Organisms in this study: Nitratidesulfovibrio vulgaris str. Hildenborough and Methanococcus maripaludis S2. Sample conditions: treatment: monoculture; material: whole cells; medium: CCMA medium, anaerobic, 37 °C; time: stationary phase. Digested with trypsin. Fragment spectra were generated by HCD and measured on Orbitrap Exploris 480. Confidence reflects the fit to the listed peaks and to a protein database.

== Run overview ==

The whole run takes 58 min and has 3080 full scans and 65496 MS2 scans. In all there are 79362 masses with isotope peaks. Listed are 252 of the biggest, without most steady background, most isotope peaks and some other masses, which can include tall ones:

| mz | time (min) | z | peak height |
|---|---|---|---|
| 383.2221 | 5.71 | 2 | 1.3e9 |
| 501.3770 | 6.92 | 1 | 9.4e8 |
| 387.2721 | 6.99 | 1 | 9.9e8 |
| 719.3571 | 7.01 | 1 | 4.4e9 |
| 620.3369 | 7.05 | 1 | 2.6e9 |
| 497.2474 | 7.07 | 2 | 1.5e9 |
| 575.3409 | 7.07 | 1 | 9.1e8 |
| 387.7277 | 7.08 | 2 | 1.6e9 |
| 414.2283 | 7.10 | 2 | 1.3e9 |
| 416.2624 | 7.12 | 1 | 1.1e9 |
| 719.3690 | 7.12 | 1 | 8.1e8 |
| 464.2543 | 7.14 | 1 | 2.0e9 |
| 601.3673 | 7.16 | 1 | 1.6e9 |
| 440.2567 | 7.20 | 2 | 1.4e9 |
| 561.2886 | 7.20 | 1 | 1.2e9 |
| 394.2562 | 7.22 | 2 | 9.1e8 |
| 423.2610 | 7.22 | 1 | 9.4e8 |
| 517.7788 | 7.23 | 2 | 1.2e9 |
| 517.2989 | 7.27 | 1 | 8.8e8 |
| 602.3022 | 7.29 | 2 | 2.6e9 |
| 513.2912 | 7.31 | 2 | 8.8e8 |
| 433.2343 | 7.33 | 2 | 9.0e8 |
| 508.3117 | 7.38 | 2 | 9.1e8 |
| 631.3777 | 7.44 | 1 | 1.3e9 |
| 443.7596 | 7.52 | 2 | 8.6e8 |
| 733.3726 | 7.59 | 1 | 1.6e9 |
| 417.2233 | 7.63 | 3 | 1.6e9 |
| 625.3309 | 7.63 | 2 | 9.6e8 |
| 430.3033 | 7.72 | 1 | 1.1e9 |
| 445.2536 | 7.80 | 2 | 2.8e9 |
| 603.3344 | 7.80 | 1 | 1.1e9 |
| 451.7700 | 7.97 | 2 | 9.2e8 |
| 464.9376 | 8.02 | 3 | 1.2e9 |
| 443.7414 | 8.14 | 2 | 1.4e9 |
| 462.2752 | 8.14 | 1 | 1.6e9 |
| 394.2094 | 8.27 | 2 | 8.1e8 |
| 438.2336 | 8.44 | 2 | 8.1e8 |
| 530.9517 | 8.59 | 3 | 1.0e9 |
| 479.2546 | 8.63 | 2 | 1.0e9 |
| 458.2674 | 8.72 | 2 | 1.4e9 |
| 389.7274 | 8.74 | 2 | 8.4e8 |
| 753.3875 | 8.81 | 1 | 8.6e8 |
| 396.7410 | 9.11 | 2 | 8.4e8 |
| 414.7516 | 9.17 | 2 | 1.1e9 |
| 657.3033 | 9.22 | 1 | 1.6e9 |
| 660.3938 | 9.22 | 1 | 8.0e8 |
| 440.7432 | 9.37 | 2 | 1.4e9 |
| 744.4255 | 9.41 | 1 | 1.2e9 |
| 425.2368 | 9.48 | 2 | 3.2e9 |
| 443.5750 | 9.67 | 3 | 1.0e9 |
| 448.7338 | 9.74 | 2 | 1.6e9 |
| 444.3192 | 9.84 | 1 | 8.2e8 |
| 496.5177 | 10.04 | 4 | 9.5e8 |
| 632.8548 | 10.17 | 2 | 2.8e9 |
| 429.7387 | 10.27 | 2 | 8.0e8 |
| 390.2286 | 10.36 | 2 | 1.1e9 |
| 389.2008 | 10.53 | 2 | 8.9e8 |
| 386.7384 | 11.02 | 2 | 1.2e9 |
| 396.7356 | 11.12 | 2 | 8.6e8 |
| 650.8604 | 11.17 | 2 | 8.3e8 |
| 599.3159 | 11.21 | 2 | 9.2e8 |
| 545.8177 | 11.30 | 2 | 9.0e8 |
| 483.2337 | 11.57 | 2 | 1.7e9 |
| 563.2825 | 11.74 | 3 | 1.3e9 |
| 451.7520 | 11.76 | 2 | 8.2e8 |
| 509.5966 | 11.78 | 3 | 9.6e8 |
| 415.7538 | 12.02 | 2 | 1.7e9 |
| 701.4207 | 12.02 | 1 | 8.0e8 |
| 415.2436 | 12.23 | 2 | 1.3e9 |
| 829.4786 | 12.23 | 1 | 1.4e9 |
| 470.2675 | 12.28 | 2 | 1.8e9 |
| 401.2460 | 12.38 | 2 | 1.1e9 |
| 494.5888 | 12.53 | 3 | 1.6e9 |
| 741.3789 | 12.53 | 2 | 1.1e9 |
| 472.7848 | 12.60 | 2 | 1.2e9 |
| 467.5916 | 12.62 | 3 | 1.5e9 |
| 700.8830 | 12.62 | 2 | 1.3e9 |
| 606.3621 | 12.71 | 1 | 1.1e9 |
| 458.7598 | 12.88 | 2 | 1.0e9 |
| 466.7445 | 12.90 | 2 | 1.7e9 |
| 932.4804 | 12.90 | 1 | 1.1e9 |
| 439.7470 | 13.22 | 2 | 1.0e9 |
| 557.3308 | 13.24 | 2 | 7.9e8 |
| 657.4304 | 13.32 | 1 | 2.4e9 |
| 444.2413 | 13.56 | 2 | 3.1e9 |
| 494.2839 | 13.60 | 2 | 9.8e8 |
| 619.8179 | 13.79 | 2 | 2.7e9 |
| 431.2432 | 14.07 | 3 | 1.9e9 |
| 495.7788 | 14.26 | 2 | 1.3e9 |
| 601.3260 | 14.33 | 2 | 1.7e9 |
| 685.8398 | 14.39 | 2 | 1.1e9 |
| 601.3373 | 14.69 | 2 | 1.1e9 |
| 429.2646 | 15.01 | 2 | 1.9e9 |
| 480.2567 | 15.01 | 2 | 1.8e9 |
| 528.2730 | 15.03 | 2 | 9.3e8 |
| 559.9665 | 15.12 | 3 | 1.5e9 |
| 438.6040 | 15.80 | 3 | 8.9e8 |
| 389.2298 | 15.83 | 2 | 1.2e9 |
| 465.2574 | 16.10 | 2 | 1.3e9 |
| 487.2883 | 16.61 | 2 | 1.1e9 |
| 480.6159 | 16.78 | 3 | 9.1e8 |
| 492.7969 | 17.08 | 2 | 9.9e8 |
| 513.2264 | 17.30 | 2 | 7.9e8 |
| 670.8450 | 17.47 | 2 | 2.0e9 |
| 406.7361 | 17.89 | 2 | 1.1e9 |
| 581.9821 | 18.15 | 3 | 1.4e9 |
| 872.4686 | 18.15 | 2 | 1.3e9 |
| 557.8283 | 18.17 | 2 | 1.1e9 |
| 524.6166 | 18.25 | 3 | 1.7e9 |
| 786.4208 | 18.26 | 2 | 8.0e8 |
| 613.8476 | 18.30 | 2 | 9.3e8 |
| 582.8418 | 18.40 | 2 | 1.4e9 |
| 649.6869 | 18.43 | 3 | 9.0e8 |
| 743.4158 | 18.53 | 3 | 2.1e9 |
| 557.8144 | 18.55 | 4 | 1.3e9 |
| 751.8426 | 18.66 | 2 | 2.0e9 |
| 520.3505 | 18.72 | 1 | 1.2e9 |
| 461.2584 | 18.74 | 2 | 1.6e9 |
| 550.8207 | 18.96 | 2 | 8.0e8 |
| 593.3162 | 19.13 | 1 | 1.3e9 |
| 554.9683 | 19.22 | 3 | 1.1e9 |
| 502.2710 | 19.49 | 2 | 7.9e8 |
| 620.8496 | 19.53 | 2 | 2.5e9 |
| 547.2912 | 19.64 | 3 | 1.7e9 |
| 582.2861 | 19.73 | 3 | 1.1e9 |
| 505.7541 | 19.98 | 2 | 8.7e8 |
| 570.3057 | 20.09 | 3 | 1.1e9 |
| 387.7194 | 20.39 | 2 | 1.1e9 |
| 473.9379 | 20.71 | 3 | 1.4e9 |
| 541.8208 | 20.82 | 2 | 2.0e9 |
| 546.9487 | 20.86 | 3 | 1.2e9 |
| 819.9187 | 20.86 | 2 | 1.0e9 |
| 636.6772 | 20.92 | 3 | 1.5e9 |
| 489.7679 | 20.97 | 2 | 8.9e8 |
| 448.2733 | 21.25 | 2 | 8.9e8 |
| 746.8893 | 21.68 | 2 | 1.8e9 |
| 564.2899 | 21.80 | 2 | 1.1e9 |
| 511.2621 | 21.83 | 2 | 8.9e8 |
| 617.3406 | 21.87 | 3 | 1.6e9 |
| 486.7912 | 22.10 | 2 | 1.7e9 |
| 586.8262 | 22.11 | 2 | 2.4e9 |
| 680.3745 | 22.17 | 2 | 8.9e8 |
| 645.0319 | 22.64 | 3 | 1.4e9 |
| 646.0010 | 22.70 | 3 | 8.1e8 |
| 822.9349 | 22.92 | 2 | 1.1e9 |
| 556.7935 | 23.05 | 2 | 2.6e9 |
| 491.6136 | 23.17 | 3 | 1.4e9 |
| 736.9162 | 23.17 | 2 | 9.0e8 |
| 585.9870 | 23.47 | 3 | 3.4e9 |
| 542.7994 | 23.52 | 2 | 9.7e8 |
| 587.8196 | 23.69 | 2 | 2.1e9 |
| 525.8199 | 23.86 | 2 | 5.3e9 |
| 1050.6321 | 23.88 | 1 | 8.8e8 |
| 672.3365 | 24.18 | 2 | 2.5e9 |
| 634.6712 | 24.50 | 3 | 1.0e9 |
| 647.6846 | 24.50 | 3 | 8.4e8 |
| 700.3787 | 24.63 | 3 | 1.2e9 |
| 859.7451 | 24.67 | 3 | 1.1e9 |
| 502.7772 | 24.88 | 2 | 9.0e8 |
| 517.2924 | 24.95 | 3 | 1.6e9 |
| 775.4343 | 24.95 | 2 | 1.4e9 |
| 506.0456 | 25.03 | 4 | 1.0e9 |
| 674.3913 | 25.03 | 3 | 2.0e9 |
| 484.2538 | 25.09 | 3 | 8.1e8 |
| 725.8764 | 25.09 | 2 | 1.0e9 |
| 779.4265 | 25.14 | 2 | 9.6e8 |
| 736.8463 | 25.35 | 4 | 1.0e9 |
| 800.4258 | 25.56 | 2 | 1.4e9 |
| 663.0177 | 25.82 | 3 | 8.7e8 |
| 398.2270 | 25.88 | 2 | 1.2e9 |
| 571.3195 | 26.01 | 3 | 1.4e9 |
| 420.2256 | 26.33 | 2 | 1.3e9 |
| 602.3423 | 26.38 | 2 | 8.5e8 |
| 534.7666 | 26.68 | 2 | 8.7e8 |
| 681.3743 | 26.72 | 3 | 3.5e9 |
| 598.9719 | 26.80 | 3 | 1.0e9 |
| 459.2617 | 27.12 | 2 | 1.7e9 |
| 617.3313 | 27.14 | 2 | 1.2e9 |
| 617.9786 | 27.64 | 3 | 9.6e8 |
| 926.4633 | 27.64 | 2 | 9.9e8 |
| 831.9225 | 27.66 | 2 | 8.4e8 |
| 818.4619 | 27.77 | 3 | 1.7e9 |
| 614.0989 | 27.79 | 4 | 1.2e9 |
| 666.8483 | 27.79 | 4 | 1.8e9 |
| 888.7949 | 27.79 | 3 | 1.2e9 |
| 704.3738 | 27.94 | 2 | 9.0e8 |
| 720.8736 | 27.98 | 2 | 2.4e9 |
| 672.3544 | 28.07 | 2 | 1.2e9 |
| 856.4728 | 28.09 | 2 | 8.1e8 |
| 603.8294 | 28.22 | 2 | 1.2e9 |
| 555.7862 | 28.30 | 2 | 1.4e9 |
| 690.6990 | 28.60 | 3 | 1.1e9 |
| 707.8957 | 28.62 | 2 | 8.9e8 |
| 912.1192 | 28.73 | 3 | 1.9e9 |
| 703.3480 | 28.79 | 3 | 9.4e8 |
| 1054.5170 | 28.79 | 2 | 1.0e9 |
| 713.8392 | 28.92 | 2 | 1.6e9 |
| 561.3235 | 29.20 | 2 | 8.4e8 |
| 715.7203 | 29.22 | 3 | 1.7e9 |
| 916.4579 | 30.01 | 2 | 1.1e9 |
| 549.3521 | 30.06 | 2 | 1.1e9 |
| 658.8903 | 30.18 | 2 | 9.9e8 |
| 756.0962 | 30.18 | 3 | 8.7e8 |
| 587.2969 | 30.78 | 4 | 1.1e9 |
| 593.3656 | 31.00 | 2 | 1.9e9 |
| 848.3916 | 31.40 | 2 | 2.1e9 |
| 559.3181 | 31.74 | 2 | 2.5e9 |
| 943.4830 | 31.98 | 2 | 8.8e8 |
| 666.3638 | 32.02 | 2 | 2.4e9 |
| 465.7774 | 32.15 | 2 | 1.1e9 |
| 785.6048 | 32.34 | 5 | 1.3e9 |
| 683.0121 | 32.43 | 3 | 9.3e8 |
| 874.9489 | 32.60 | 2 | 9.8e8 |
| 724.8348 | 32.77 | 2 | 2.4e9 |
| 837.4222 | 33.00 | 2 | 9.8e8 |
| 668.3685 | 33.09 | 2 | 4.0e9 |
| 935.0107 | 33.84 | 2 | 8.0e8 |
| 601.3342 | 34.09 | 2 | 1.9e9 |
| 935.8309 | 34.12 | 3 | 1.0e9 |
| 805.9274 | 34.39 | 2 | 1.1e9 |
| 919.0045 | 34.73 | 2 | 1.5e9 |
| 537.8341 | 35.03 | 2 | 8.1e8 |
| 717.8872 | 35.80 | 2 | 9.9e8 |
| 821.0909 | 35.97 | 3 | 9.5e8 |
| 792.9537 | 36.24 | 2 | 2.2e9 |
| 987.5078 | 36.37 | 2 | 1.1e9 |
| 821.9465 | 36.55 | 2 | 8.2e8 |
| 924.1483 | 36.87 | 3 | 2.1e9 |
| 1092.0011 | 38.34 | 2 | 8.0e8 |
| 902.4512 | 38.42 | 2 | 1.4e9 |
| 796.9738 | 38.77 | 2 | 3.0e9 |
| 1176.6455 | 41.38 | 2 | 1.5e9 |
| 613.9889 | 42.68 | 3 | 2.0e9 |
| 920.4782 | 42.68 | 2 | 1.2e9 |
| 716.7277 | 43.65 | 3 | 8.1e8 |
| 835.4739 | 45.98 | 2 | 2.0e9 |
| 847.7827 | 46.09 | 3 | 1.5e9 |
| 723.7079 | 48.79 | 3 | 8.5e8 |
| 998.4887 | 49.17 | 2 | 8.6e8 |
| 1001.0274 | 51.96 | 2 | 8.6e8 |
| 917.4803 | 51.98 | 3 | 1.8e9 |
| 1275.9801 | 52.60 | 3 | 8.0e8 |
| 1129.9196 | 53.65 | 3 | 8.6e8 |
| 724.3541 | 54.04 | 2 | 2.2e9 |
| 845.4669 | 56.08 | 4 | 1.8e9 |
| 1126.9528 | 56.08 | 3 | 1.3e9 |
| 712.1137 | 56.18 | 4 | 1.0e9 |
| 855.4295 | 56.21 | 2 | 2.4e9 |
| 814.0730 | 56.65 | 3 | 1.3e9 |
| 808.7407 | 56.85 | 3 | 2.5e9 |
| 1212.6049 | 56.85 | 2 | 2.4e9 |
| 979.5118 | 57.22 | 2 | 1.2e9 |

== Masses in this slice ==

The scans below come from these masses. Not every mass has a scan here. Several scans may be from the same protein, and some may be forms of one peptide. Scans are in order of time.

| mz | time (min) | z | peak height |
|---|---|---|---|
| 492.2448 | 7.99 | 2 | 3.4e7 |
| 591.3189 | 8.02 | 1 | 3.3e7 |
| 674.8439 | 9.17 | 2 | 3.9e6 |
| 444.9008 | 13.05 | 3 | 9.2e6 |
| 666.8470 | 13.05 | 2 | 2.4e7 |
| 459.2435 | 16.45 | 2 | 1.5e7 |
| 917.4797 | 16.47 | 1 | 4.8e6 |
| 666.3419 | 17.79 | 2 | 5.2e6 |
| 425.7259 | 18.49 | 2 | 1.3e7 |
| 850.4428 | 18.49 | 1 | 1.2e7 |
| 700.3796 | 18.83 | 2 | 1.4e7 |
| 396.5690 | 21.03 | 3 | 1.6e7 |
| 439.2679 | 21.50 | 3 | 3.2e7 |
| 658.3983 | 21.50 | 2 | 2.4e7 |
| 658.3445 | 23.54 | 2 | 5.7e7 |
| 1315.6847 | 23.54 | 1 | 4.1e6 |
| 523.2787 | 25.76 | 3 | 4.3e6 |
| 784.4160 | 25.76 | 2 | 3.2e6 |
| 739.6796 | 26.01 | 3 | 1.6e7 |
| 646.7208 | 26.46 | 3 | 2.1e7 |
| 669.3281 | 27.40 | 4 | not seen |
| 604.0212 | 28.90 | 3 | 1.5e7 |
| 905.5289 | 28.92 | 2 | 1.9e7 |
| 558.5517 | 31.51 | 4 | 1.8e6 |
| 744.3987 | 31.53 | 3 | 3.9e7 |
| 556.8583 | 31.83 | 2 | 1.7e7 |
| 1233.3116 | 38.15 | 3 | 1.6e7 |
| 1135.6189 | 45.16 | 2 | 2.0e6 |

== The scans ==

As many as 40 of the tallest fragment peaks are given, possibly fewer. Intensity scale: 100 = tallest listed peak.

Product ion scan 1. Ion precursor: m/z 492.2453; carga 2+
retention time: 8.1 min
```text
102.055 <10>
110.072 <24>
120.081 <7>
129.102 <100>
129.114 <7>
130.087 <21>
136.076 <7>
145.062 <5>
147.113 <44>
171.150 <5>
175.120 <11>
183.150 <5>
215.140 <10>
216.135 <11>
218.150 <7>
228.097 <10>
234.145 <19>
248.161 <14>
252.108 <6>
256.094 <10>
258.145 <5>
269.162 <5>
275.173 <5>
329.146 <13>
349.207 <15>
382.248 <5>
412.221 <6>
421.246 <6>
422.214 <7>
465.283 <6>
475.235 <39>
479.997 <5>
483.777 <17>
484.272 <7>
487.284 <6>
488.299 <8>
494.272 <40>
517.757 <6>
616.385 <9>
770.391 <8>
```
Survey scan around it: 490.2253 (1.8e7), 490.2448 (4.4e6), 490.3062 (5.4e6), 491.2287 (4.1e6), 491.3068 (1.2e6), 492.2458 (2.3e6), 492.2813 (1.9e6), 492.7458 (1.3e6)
Assignment: no reliable match

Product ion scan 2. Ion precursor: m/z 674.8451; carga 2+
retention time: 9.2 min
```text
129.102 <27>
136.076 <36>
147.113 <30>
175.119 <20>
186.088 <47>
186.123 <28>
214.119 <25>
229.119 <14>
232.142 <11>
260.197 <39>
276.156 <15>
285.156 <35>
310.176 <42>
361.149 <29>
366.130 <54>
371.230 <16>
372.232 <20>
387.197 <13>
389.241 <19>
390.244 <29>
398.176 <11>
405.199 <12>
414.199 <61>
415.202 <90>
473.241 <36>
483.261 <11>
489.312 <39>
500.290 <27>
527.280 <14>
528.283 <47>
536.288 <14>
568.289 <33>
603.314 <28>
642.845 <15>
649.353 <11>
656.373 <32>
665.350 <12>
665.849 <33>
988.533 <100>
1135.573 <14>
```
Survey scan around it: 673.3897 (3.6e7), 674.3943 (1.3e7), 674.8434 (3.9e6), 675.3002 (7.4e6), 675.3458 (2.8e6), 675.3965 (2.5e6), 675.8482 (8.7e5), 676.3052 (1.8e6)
Assignment: NVM(ox)PLESKTEGK
Probability: 0.90
Not ruled out: none
Protein: Methyl-coenzyme M reductase operon protein C (mcrC, Q6LWZ7)
Interpreted peaks: {"y1": 147.113, "y6": 649.353, "y9": 988.533, "y10": 1135.573, "y10^2": 568.289, "b2": 214.119, "y1-H2O": 129.102, "y10-CH4SO^2": 536.288, "a2": 186.123, "precursor-CH4SO^2": 642.845}

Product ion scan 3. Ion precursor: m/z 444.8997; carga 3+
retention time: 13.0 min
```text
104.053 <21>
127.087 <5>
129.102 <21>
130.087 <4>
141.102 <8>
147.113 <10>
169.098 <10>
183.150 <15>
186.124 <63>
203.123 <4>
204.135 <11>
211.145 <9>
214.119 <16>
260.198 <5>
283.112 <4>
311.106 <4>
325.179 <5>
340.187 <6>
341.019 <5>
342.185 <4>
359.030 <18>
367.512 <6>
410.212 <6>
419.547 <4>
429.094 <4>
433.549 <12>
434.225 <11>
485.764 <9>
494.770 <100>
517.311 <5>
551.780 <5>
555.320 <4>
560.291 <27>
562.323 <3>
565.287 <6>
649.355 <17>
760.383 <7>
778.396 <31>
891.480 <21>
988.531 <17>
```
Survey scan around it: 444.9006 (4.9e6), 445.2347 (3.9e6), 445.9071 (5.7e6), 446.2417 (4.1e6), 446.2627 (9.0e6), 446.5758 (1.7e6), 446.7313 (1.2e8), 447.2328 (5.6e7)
Against scan 2, the neutral mass is about 16.00 Da lighter. The peaks in common include that scan's b2, y1, y6 and y9. Moved by the same mass, divided by the ion's charge: scan 2's y10^2 to 560.291.
Assignment: NVMPLESKTEGK
Probability: 0.99
Not ruled out: none
Protein: Methyl-coenzyme M reductase operon protein C (mcrC, Q6LWZ7)
Interpreted peaks: {"y1": 147.113, "y2": 204.135, "y4": 434.225, "y5": 562.323, "y6": 649.355, "y6^2": 325.179, "y7": 778.396, "y8": 891.480, "y9": 988.531, "y9^2": 494.770, "y10^2": 560.291, "b2": 214.119, "b10^2": 565.287, "y1-H2O": 129.102, "y1-NH3": 130.087, "y7-H2O": 760.383, "y9-H2O^2": 485.764, "y10-NH3^2": 551.780, "a2": 186.124, "internal PL-CO": 183.150, "internal PL": 211.145, "internal PLE": 340.187, "internal MPL": 342.185, "Imm-M": 104.053}

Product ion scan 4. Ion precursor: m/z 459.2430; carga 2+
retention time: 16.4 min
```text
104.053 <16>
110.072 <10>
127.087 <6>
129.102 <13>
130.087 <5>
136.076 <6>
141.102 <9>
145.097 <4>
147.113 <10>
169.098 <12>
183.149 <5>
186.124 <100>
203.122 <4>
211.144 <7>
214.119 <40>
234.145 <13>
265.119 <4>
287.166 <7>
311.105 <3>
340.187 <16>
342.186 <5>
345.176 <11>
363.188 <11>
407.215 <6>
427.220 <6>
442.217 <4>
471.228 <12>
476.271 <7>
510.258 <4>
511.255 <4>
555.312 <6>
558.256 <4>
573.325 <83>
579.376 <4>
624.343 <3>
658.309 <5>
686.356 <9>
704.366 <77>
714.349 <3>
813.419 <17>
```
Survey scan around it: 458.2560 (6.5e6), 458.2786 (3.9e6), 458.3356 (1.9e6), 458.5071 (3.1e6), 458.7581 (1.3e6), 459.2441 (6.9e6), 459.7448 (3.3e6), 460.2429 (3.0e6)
Compared with scan 3, this peptide measures about 415.21 Da lighter. The peaks in common include scan 3's b2 and y1. Shifted by that mass, divided by the ion's charge: scan 3's y6 to 234.145 (y2 here), y7 to 363.188 (y3 here), y8 to 476.271 (y4 here), y9 to 573.325 (y5 here), y9^2 to 287.166 (y5^2 here).
Assignment: NVMPLESK
Probability: 0.99
Not ruled out: none
Protein: Methyl-coenzyme M reductase operon protein C (mcrC, Q6LWZ7)
Interpreted peaks: {"y1": 147.113, "y2": 234.145, "y3": 363.188, "y4": 476.271, "y5": 573.325, "y5^2": 287.166, "y6": 704.366, "b2": 214.119, "b4": 442.217, "y1-H2O": 129.102, "y1-NH3": 130.087, "y3-H2O": 345.176, "y5-H2O": 555.312, "y6-H2O": 686.356, "a2": 186.124, "internal PL-CO": 183.149, "internal PL": 211.144, "internal PLE": 340.187, "internal MPL": 342.186, "internal PLES": 427.220, "internal MPLE": 471.228, "Imm-M": 104.053}

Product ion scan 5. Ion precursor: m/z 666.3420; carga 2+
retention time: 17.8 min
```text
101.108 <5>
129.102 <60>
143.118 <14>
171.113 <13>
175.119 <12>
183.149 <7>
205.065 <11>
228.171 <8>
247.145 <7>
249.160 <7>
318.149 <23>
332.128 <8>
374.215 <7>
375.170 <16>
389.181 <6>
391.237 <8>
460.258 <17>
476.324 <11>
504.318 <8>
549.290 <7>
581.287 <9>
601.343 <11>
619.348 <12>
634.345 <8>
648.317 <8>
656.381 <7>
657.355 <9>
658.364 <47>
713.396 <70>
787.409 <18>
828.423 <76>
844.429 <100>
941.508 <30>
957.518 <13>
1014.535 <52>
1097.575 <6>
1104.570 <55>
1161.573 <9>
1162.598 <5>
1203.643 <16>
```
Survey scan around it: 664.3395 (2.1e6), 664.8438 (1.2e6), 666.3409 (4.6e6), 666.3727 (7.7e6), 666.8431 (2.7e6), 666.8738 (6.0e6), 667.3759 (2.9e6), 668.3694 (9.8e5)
Assignment: AVM(ox)GLGEGGGLAQR
Probability: 0.99
Not ruled out: none
Protein: Methyl-coenzyme M reductase operon protein C (mcrC, Q6LWZ7)
Interpreted peaks: {"y1": 175.119, "y3": 374.215, "y6": 601.343, "y7": 658.364, "y8": 787.409, "y9": 844.429, "y10": 957.518, "y11": 1014.535, "y12": 1161.573, "y12^2": 581.287, "b2": 171.113, "b3": 318.149, "b4": 375.170, "y12-CH4SO": 1097.575, "y12-CH4SO^2": 549.290, "a2": 143.118, "precursor-CH4SO^2": 634.345, "internal M(ox)G": 205.065}

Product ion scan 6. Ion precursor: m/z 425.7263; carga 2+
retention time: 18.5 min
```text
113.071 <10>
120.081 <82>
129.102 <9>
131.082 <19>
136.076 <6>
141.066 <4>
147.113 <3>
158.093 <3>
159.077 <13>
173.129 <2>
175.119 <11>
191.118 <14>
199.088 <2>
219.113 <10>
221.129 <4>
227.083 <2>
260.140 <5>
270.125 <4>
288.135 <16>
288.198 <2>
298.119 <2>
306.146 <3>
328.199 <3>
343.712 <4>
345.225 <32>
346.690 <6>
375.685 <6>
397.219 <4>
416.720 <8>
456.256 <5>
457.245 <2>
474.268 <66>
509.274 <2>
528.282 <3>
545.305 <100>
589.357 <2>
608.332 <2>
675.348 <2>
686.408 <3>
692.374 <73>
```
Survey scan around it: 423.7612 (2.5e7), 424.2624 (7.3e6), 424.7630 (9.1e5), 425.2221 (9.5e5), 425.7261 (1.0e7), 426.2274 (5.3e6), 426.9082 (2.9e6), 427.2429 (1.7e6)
Assignment: GTFAEGLR
Probability: 0.99
Not ruled out: none
Protein: Methyl-coenzyme M reductase operon protein C (mcrC, Q6LWZ7)
Interpreted peaks: {"y1": 175.119, "y3": 345.225, "y4": 474.268, "y5": 545.305, "y6": 692.374, "y6^2": 346.690, "y7^2": 397.219, "b2": 159.077, "b3": 306.146, "y1-NH3": 158.093, "y3-NH3": 328.199, "y4-H2O": 456.256, "y4-NH3": 457.245, "y5-NH3": 528.282, "y6-NH3": 675.348, "b2-H2O": 141.066, "b3-H2O": 288.135, "a2": 131.082, "precursor-H2O^2": 416.720, "internal FA-CO": 191.118, "internal FA": 219.113, "Imm-F": 120.081}

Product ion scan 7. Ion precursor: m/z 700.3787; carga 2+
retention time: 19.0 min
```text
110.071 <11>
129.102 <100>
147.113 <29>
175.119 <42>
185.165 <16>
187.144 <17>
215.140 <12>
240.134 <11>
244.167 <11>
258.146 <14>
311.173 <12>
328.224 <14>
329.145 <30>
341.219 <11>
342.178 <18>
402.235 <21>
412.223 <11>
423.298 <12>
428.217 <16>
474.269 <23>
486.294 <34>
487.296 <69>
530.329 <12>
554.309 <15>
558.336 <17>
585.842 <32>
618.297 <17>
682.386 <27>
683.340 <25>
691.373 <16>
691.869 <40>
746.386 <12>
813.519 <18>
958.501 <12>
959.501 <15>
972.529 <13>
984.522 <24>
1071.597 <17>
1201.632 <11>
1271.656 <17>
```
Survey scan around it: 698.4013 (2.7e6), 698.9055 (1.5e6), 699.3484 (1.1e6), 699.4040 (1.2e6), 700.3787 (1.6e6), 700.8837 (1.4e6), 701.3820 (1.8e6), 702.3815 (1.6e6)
Assignment: NDVVVVAMSPGRR
Probability: 0.90
Not ruled out: none
Protein: Methyl-coenzyme M reductase operon protein C (mcrC, Q6LWZ7)
Interpreted peaks: {"y1": 175.119, "y9": 972.529, "y10": 1071.597, "y11^2": 585.842, "b3": 329.145, "b4": 428.217, "y5-H2O": 554.309, "precursor-H2O^2": 691.373, "precursor-NH3^2": 691.869}

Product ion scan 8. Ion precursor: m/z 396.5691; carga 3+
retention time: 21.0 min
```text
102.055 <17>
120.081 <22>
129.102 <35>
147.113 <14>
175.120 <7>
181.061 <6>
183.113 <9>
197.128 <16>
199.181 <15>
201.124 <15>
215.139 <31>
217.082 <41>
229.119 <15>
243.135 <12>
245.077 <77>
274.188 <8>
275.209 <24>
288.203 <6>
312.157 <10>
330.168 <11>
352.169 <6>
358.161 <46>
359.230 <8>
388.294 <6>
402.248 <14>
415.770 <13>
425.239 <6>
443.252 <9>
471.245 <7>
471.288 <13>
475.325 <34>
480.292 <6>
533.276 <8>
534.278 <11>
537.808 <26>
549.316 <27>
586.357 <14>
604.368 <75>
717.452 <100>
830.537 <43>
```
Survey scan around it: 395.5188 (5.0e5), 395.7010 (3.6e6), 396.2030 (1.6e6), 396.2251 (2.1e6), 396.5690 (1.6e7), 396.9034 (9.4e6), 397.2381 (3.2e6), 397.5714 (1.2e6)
Assignment: IDEIIESIKK
Probability: 0.99
Not ruled out: none
Protein: Methyl-coenzyme M reductase operon protein C (mcrC, Q6LWZ7)
Interpreted peaks: {"y1": 147.113, "y2": 275.209, "y3": 388.294, "y4": 475.325, "y5": 604.368, "y6": 717.452, "y6^2": 359.230, "y7": 830.537, "y7^2": 415.770, "y8^2": 480.292, "y9^2": 537.808, "b2": 229.119, "b3": 358.161, "b4": 471.245, "y1-H2O": 129.102, "y5-H2O": 586.357, "y8-H2O^2": 471.288, "a2": 201.124, "a3": 330.168, "a4": 443.252, "internal EI-CO": 215.139, "internal ES": 217.082, "internal EI": 243.135, "internal DE": 245.077, "Imm-E": 102.055}

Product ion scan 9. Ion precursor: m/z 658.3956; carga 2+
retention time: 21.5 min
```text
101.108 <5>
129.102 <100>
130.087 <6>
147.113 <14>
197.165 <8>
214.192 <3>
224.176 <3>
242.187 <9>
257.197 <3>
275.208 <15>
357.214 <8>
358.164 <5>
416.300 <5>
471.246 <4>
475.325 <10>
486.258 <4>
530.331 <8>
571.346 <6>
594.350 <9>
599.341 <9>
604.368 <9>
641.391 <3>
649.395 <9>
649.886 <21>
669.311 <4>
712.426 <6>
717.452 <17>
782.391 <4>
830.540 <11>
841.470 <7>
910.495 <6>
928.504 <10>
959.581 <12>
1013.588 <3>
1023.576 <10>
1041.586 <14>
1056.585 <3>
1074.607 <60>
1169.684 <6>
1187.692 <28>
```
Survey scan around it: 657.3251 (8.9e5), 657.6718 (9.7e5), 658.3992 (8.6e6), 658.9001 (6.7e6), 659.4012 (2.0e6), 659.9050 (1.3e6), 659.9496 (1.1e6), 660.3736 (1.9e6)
Against scan 8, this peptide measures about 128.09 Da heavier. The peaks in common include that scan's y1, y2, y4, y5, y6 and y7. Shifted by that mass: scan 8's b2 to 357.214 (b3 here), b3 to 486.258 (b4 here), b4 to 599.341 (b5 here).
Assignment: KIDEIIESIKK
Probability: 0.99
Not ruled out: none
Protein: Methyl-coenzyme M reductase operon protein C (mcrC, Q6LWZ7)
Interpreted peaks: {"y1": 147.113, "y2": 275.208, "y4": 475.325, "y5": 604.368, "y6": 717.452, "y7": 830.540, "y8": 959.581, "y9": 1074.607, "y10": 1187.692, "y10^2": 594.350, "b2": 242.187, "b3": 357.214, "b4": 486.258, "b5": 599.341, "b6": 712.426, "b7": 841.470, "b8": 928.504, "b9": 1041.586, "b10": 1169.684, "y1-H2O": 129.102, "y1-NH3": 130.087, "y2-H2O": 257.197, "b2-H2O": 224.176, "b8-H2O": 910.495, "b9-H2O": 1023.576, "a1": 101.108, "a2": 214.192, "a5": 571.346, "a9": 1013.588, "precursor-H2O^2": 649.395, "precursor-NH3^2": 649.886, "internal IDE": 358.164, "internal IDEI": 471.246}

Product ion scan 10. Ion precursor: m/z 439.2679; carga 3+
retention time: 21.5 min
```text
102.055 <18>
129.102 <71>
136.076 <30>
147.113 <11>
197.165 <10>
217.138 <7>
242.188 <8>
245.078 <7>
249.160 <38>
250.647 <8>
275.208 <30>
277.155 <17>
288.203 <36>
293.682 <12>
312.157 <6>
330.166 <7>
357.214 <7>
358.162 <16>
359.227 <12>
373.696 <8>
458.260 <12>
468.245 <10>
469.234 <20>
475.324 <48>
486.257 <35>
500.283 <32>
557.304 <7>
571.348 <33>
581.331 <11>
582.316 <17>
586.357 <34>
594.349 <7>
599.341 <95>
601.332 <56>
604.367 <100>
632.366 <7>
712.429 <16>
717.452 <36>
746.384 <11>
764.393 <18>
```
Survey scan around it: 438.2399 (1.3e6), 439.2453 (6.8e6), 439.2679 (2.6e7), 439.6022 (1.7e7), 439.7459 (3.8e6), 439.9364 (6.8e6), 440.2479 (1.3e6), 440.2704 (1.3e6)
The same neutral mass as scan 9, in a different charge state and at about the same time. Shared peaks include that scan's b5, b6, y1, y2, y4, y5, y6 and y10^2.
Assignment: KIDEIIESIKK
Probability: 0.99
Not ruled out: none
Protein: Methyl-coenzyme M reductase operon protein C (mcrC, Q6LWZ7)
Interpreted peaks: {"y1": 147.113, "y2": 275.208, "y4": 475.324, "y5": 604.367, "y6": 717.452, "y6^2": 359.227, "y10^2": 594.349, "b2": 242.188, "b3": 357.214, "b4": 486.257, "b5": 599.341, "b6": 712.429, "y1-H2O": 129.102, "y5-H2O": 586.357, "y5-H2O^2": 293.682, "b4-H2O": 468.245, "b4-NH3": 469.234, "b5-H2O": 581.331, "b5-NH3": 582.316, "a4": 458.260, "a5": 571.348, "internal DE": 245.078, "internal IES-H2O": 312.157, "internal IES": 330.166, "internal IDE": 358.162, "Imm-E": 102.055}

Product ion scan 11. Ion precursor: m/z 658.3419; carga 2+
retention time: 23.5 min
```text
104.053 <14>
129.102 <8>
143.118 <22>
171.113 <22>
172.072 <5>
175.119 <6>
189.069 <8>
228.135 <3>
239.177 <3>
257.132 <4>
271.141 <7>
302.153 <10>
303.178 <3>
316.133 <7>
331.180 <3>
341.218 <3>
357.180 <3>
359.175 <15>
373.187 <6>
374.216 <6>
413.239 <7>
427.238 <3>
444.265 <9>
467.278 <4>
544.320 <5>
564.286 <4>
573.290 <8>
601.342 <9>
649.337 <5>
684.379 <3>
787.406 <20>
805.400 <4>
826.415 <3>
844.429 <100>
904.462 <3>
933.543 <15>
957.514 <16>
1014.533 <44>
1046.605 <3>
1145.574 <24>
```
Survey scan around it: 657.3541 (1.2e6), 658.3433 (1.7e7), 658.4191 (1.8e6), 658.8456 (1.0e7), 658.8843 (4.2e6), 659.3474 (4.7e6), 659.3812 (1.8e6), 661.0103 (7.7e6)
Relative to scan 5, the neutral mass is about 16.00 Da lighter. The peaks in common include scan 5's b2, y1, y3, y6, y8, y9, y10 and y11. Shifted by that mass, divided by the ion's charge: scan 5's b3 to 302.153, b4 to 359.175, y12 to 1145.574, y12^2 to 573.290.
Assignment: AVMGLGEGGGLAQR
Probability: 0.99
Not ruled out: none
Protein: Methyl-coenzyme M reductase operon protein C (mcrC, Q6LWZ7)
Interpreted peaks: {"y1": 175.119, "y2": 303.178, "y3": 374.216, "y5": 544.320, "y6": 601.342, "y8": 787.406, "y9": 844.429, "y10": 957.514, "y11": 1014.533, "y12": 1145.574, "y12^2": 573.290, "b2": 171.113, "b3": 302.153, "b4": 359.175, "y9-H2O": 826.415, "y12-H2O^2": 564.286, "a2": 143.118, "a4": 331.180, "precursor-H2O^2": 649.337, "internal GGG": 172.072, "internal MG": 189.069, "internal GLG": 228.135, "internal GLGE": 357.180, "Imm-M": 104.053}

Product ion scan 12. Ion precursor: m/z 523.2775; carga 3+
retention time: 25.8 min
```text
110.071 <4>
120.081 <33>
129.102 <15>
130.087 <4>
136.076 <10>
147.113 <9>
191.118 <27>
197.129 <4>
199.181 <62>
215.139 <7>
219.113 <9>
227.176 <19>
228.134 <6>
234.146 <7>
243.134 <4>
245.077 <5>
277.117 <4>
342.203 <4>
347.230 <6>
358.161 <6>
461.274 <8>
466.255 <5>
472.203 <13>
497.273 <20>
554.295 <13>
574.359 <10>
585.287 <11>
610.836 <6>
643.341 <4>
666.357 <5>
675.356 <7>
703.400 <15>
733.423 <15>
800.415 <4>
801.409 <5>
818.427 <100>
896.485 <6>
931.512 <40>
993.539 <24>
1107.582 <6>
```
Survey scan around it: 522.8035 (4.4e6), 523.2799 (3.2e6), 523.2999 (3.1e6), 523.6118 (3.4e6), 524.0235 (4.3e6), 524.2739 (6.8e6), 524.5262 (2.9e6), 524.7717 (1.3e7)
Assignment: AFEINPYSETLRK
Probability: 0.99
Not ruled out: none
Protein: TPR repeat (MMP0895, Q6LYU2)
Interpreted peaks: {"y1": 147.113, "y6": 733.423, "y7": 896.485, "y8": 993.539, "y8^2": 497.273, "y9": 1107.582, "y9^2": 554.295, "y10^2": 610.836, "y11^2": 675.356, "b2": 219.113, "y1-H2O": 129.102, "y1-NH3": 130.087, "y11-H2O^2": 666.357, "a2": 191.118, "Imm-F": 120.081, "Imm-Y": 136.076}
Another precursor seems to contribute: ILDELNISK/2 at m/z 522.80, with b2 227.176, y2 234.146, b3 342.203, y3 347.230, y4 461.274, y5 574.359, y6 703.400, y7 818.427, y8 931.512

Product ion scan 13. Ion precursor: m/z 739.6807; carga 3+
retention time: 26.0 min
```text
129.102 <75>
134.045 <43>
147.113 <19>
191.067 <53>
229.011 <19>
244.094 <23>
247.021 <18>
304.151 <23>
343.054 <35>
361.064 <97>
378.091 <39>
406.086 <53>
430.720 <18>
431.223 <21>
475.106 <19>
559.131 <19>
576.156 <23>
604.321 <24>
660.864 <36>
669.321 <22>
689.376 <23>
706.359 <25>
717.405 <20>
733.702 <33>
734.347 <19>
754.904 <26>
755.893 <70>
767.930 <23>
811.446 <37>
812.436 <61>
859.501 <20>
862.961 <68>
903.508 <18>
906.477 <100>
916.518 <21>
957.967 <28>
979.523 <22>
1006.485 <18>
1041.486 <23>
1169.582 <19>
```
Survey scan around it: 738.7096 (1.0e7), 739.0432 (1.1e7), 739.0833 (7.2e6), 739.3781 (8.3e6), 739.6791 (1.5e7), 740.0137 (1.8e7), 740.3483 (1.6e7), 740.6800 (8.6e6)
Assignment: unidentified

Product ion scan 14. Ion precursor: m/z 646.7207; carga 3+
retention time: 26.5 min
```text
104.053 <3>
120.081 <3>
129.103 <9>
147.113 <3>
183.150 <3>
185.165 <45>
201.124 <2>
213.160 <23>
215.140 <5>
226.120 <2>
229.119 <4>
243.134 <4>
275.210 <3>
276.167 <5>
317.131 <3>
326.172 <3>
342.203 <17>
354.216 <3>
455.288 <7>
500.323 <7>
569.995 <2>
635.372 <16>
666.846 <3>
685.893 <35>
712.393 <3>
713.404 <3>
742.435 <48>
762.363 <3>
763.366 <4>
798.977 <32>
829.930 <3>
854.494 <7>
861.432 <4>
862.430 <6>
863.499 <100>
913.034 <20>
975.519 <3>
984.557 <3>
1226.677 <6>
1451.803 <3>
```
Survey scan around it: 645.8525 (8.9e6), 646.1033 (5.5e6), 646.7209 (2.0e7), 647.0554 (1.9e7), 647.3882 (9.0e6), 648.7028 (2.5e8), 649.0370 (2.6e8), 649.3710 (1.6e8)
Assignment: IVEIITGVIRGESAPQKK
Probability: 0.99
Not ruled out: none
Protein: Methyl-coenzyme M reductase operon protein C (mcrC, Q6LWZ7)
Interpreted peaks: {"y1": 147.113, "y2": 275.210, "y4": 500.323, "y12^2": 635.372, "y13^2": 685.893, "y14^2": 742.435, "y15^2": 798.977, "y16^2": 863.499, "y17^2": 913.034, "b2": 213.160, "b3": 342.203, "b4": 455.288, "y1-H2O": 129.103, "y16-H2O^2": 854.494, "a2": 185.165, "internal VE-CO": 201.124, "internal IT": 215.140, "internal PQ": 226.120, "internal VE": 229.119, "internal EI": 243.134, "internal PQK": 354.216}

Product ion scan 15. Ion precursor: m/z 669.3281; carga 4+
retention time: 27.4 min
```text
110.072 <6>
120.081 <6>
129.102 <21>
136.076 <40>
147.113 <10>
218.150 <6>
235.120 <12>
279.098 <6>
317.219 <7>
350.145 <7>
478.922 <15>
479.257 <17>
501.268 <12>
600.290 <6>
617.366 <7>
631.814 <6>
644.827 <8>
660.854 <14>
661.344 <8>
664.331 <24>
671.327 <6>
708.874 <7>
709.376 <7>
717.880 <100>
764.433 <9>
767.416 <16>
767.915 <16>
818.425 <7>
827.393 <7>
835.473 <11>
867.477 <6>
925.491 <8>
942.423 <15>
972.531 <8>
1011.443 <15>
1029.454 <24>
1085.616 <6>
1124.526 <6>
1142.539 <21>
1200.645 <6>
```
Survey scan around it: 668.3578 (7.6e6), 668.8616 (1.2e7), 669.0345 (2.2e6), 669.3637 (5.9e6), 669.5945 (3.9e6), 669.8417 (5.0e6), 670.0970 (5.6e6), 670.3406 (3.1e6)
Assignment: no reliable match
Part of the spectrum fits: KGDSIYYDSIVPHDLHAFGKDVAK/4 at m/z 669.60, with y1 147.113, y2 218.150, y3 317.219, b5 501.268, y6 617.366, b6 664.331, y7 764.433, b7 827.393, y8 835.473, b8 942.423, y9 972.531, b9 1029.454, y10 1085.616, b10 1142.539, y11 1200.645

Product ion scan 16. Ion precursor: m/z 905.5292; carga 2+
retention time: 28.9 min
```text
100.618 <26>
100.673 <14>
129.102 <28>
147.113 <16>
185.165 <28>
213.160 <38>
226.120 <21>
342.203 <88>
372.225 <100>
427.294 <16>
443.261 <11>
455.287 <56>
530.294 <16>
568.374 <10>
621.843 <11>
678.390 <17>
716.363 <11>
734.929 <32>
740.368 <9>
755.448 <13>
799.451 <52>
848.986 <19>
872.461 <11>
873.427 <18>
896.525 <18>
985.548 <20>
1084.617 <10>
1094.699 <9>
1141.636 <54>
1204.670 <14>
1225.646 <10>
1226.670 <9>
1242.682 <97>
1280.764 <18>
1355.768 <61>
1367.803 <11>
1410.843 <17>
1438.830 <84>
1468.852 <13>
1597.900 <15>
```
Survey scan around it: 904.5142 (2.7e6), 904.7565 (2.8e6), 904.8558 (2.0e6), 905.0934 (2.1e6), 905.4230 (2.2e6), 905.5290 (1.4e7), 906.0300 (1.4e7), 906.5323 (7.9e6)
Compared with scan 14, the neutral mass is about 128.10 Da lighter. Shared peaks include scan 14's b2, b3, b4 and y1. Moved by the same mass, divided by the ion's charge: that scan's y4 to 372.225 (y3 here), y13^2 to 621.843 (y12^2 here), y14^2 to 678.390 (y13^2 here), y15^2 to 734.929 (y14^2 here), y16^2 to 799.451 (y15^2 here).
Assignment: IVEIITGVIRGESAPQK
Probability: 0.99
Not ruled out: none
Protein: Methyl-coenzyme M reductase operon protein C (mcrC, Q6LWZ7)
Interpreted peaks: {"y1": 147.113, "y3": 372.225, "y4": 443.261, "y5": 530.294, "y7": 716.363, "y8": 872.461, "y9": 985.548, "y10": 1084.617, "y11": 1141.636, "y12": 1242.682, "y12^2": 621.843, "y13": 1355.768, "y13^2": 678.390, "y14": 1468.852, "y14^2": 734.929, "y15": 1597.900, "y15^2": 799.451, "y16^2": 848.986, "b2": 213.160, "b3": 342.203, "b4": 455.287, "b5": 568.374, "b10": 1094.699, "b12": 1280.764, "b13": 1367.803, "b14": 1438.830, "y1-H2O": 129.102, "y12-NH3": 1225.646, "a2": 185.165, "a4": 427.294, "a14": 1410.843, "precursor-H2O^2": 896.525, "internal PQ": 226.120}

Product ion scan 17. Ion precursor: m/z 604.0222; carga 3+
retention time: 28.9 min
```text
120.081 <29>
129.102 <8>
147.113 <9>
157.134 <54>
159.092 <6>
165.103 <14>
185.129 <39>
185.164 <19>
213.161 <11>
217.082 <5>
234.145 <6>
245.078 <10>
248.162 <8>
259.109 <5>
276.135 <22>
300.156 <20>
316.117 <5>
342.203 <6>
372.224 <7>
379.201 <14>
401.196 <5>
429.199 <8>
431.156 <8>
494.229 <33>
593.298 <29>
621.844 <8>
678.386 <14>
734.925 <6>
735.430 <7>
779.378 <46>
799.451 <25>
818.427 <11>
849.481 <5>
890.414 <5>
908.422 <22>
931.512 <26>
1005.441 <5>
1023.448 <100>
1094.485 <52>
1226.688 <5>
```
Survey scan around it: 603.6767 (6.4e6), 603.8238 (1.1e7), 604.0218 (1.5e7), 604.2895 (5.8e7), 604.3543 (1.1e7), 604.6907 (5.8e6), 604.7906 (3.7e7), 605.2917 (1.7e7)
The same neutral mass as scan 16, at another charge and at about the same time. Shared peaks include scan 16's b2, b3, y1, y3, y12^2, y13^2, y14^2 and y15^2.
Assignment: IVEIITGVIRGESAPQK
Probability: 0.90
Not ruled out: none
Protein: Methyl-coenzyme M reductase operon protein C (mcrC, Q6LWZ7)
Interpreted peaks: {"y1": 147.113, "y3": 372.224, "y12^2": 621.844, "y13^2": 678.386, "y14^2": 734.925, "y15^2": 799.451, "b2": 213.161, "b3": 342.203, "y1-H2O": 129.102, "a2": 185.164, "y14^2 M+1": 735.430}
Another precursor seems to contribute: LADEWVDMTK/2 at m/z 604.29, with b2 185.129, y2 248.162, b3 300.156, y3 379.201, b4 429.199, y4 494.229, y5 593.298, y6 779.378, y7 908.422, y8 1023.448, y9 1094.485

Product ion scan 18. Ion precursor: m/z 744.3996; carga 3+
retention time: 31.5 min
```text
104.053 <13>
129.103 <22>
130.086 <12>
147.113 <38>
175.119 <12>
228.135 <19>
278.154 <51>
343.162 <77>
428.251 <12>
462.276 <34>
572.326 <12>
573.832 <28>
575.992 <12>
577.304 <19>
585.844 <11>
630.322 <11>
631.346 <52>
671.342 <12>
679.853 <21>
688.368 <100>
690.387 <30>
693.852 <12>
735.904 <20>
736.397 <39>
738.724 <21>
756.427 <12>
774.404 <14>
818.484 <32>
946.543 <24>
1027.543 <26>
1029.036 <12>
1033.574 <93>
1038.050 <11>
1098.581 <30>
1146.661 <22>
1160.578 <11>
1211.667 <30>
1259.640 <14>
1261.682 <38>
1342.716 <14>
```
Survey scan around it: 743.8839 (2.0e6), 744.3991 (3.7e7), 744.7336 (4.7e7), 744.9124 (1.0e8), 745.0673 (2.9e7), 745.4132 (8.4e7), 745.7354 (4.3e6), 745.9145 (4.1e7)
Relative to scan 7, this peptide measures about 831.43 Da heavier. Shared peaks include scan 7's y1 and y11^2. Shifted by that mass: that scan's b3 to 1160.578 (b11 here), b4 to 1259.640 (b12 here).
Assignment: GTFAEGLRNDVVVVAMSPGRR
Probability: 0.90
Not ruled out: none
Protein: Methyl-coenzyme M reductase operon protein C (mcrC, Q6LWZ7)
Interpreted peaks: {"y1": 175.119, "y5": 572.326, "y7": 774.404, "y11^2": 585.844, "b11": 1160.578, "b12": 1259.640, "b12^2": 630.322, "b13^2": 679.853, "b20^2": 1029.036, "b13-NH3^2": 671.342, "a3": 278.154, "precursor-NH3^3": 738.724, "Imm-M": 104.053}
Another precursor seems to contribute: INDLSQKLDALMK/2 at m/z 744.91, with y1 147.113, b2 228.135, b3 343.162, y4 462.276, y5 577.304, y6 690.387, y7 818.484, y8 946.543, b9 1027.543, y9 1033.574, b10 1098.581, y10 1146.661, b11 1211.667, y11 1261.682

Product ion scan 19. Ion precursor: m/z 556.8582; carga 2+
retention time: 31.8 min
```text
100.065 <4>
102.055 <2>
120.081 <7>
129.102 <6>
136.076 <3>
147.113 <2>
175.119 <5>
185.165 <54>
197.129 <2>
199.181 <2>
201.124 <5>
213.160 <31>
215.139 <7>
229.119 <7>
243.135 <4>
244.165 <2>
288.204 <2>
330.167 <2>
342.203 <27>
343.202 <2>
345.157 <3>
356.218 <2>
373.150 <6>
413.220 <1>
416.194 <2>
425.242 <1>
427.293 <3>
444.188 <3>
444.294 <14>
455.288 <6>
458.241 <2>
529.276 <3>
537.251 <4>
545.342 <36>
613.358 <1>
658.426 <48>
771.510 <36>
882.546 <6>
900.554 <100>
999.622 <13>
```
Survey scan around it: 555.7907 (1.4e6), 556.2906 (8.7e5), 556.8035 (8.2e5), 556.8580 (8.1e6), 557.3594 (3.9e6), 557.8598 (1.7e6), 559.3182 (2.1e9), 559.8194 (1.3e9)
Compared with scan 16, this peptide measures about 697.34 Da lighter. Recurring here: scan 16's b2, b3 and b4. Shifted by that mass: scan 16's y8 to 175.119 (y1 here), y9 to 288.204 (y2 here), y11 to 444.294 (y4 here), y12 to 545.342 (y5 here), y13 to 658.426 (y6 here).
Assignment: IVEIITGVIR
Probability: 0.99
Not ruled out: none
Protein: Methyl-coenzyme M reductase operon protein C (mcrC, Q6LWZ7)
Interpreted peaks: {"y1": 175.119, "y2": 288.204, "y4": 444.294, "y5": 545.342, "y6": 658.426, "y7": 771.510, "y8": 900.554, "y9": 999.622, "b2": 213.160, "b3": 342.203, "b4": 455.288, "y8-H2O": 882.546, "a2": 185.165, "a4": 427.293, "internal IT-H2O": 197.129, "internal VE-CO": 201.124, "internal IT": 215.139, "internal VE": 229.119, "internal EI": 243.135, "internal EII": 356.218, "Imm-E": 102.055}

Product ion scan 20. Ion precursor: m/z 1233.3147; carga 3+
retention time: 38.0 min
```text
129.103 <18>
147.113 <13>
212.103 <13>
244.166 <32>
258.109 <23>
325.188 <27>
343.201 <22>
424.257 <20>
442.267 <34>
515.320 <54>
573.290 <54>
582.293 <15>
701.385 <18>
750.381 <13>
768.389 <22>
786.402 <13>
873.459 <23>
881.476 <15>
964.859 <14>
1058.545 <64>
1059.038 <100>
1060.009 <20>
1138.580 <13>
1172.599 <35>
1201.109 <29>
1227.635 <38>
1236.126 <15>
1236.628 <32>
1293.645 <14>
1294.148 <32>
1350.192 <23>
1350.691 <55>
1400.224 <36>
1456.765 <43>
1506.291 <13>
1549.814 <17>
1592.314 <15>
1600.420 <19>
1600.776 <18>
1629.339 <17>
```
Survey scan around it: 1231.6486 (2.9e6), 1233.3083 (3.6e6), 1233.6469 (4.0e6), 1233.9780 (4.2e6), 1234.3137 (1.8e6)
Assignment: EAGIQTSVLVLDAGGGIPSDAPQGSLGSTFGLKPEEAK isolated at M+1
Probability: 0.60
Not ruled out: EAGIQTSVLVLDAGGGIPSDAPQ(deam)GSLGSTFGLKPEEAK, probability 0.25
Protein: Methyl-coenzyme M reductase operon protein C (mcrC, Q6LWZ7)
Interpreted peaks (top candidate): {"y1": 147.113, "y5": 573.290, "y6": 701.385, "y17^2": 873.459, "y26^2": 1236.126, "y27^2": 1293.645, "y28^2": 1350.192, "b3": 258.109, "b8": 786.402, "y1-H2O": 129.103, "b6-H2O": 582.293, "b8-H2O": 768.389, "b9-H2O": 881.476, "internal GGIP": 325.188, "internal IQT": 343.201, "y26^2 M+1": 1236.628, "y27^2 M+1": 1294.148, "y28^2 M+1": 1350.691}

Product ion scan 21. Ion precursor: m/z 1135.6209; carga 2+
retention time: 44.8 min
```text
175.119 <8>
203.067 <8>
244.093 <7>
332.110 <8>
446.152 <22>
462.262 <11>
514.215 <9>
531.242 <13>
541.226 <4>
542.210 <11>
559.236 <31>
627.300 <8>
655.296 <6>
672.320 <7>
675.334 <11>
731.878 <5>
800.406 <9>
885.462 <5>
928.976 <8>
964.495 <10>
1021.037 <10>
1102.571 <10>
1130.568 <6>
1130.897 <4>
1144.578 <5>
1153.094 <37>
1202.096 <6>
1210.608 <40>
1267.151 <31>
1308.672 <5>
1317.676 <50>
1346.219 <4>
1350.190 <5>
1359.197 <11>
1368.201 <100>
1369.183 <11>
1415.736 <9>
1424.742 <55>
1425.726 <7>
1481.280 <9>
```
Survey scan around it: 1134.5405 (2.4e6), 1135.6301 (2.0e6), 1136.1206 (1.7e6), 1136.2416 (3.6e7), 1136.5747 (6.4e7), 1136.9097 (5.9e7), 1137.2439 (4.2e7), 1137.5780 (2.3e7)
Assignment: unassigned

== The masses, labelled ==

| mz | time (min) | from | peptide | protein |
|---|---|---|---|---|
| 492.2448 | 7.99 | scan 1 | not assigned | - |
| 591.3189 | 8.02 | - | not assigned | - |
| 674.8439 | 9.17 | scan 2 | NVM(ox)PLESKTEGK | mcrC |
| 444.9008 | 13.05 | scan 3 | NVMPLESKTEGK | mcrC |
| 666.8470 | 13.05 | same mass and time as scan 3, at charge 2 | NVMPLESKTEGK | mcrC |
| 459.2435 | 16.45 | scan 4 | NVMPLESK | mcrC |
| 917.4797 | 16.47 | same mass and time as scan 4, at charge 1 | NVMPLESK | mcrC |
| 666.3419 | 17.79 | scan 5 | AVM(ox)GLGEGGGLAQR | mcrC |
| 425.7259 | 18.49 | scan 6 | GTFAEGLR | mcrC |
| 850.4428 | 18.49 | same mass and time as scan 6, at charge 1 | GTFAEGLR | mcrC |
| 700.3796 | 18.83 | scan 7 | NDVVVVAMSPGRR | mcrC |
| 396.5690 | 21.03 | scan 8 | IDEIIESIKK | mcrC |
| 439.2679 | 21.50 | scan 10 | KIDEIIESIKK | mcrC |
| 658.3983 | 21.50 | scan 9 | KIDEIIESIKK | mcrC |
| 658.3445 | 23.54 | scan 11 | AVMGLGEGGGLAQR | mcrC |
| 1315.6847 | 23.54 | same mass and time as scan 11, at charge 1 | AVMGLGEGGGLAQR | mcrC |
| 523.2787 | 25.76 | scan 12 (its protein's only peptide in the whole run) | AFEINPYSETLRK | TPR repeat (Q6LYU2) (rests on one peptide) |
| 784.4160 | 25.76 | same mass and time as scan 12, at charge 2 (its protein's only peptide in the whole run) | AFEINPYSETLRK | TPR repeat (Q6LYU2) (rests on one peptide) |
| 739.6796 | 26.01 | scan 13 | not assigned | - |
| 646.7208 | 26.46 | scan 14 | IVEIITGVIRGESAPQKK | mcrC |
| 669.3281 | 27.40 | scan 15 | not assigned | - |
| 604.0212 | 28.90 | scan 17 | IVEIITGVIRGESAPQK | mcrC |
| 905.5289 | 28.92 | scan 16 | IVEIITGVIRGESAPQK | mcrC |
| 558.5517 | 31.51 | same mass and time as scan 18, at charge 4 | GTFAEGLRNDVVVVAMSPGRR | mcrC |
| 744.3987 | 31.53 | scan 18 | GTFAEGLRNDVVVVAMSPGRR | mcrC |
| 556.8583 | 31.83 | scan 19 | IVEIITGVIR | mcrC |
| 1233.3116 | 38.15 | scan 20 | EAGIQTSVLVLDAGGGIPSDAPQGSLGSTFGLKPEEAK isolated at M+1 (uncertain) | mcrC |
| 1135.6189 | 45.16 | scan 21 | not assigned | - |

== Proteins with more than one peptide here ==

- Scans 2, 3, 4, 5, 6, 7, 8, 9, 10, 11, 14, 16, 17, 18, 19 and 20: 12 peptides of Methyl-coenzyme M reductase operon protein C (mcrC, Q6LWZ7). These scans cover residues 14-48, 63-100 and 156-195 of its 198 residues.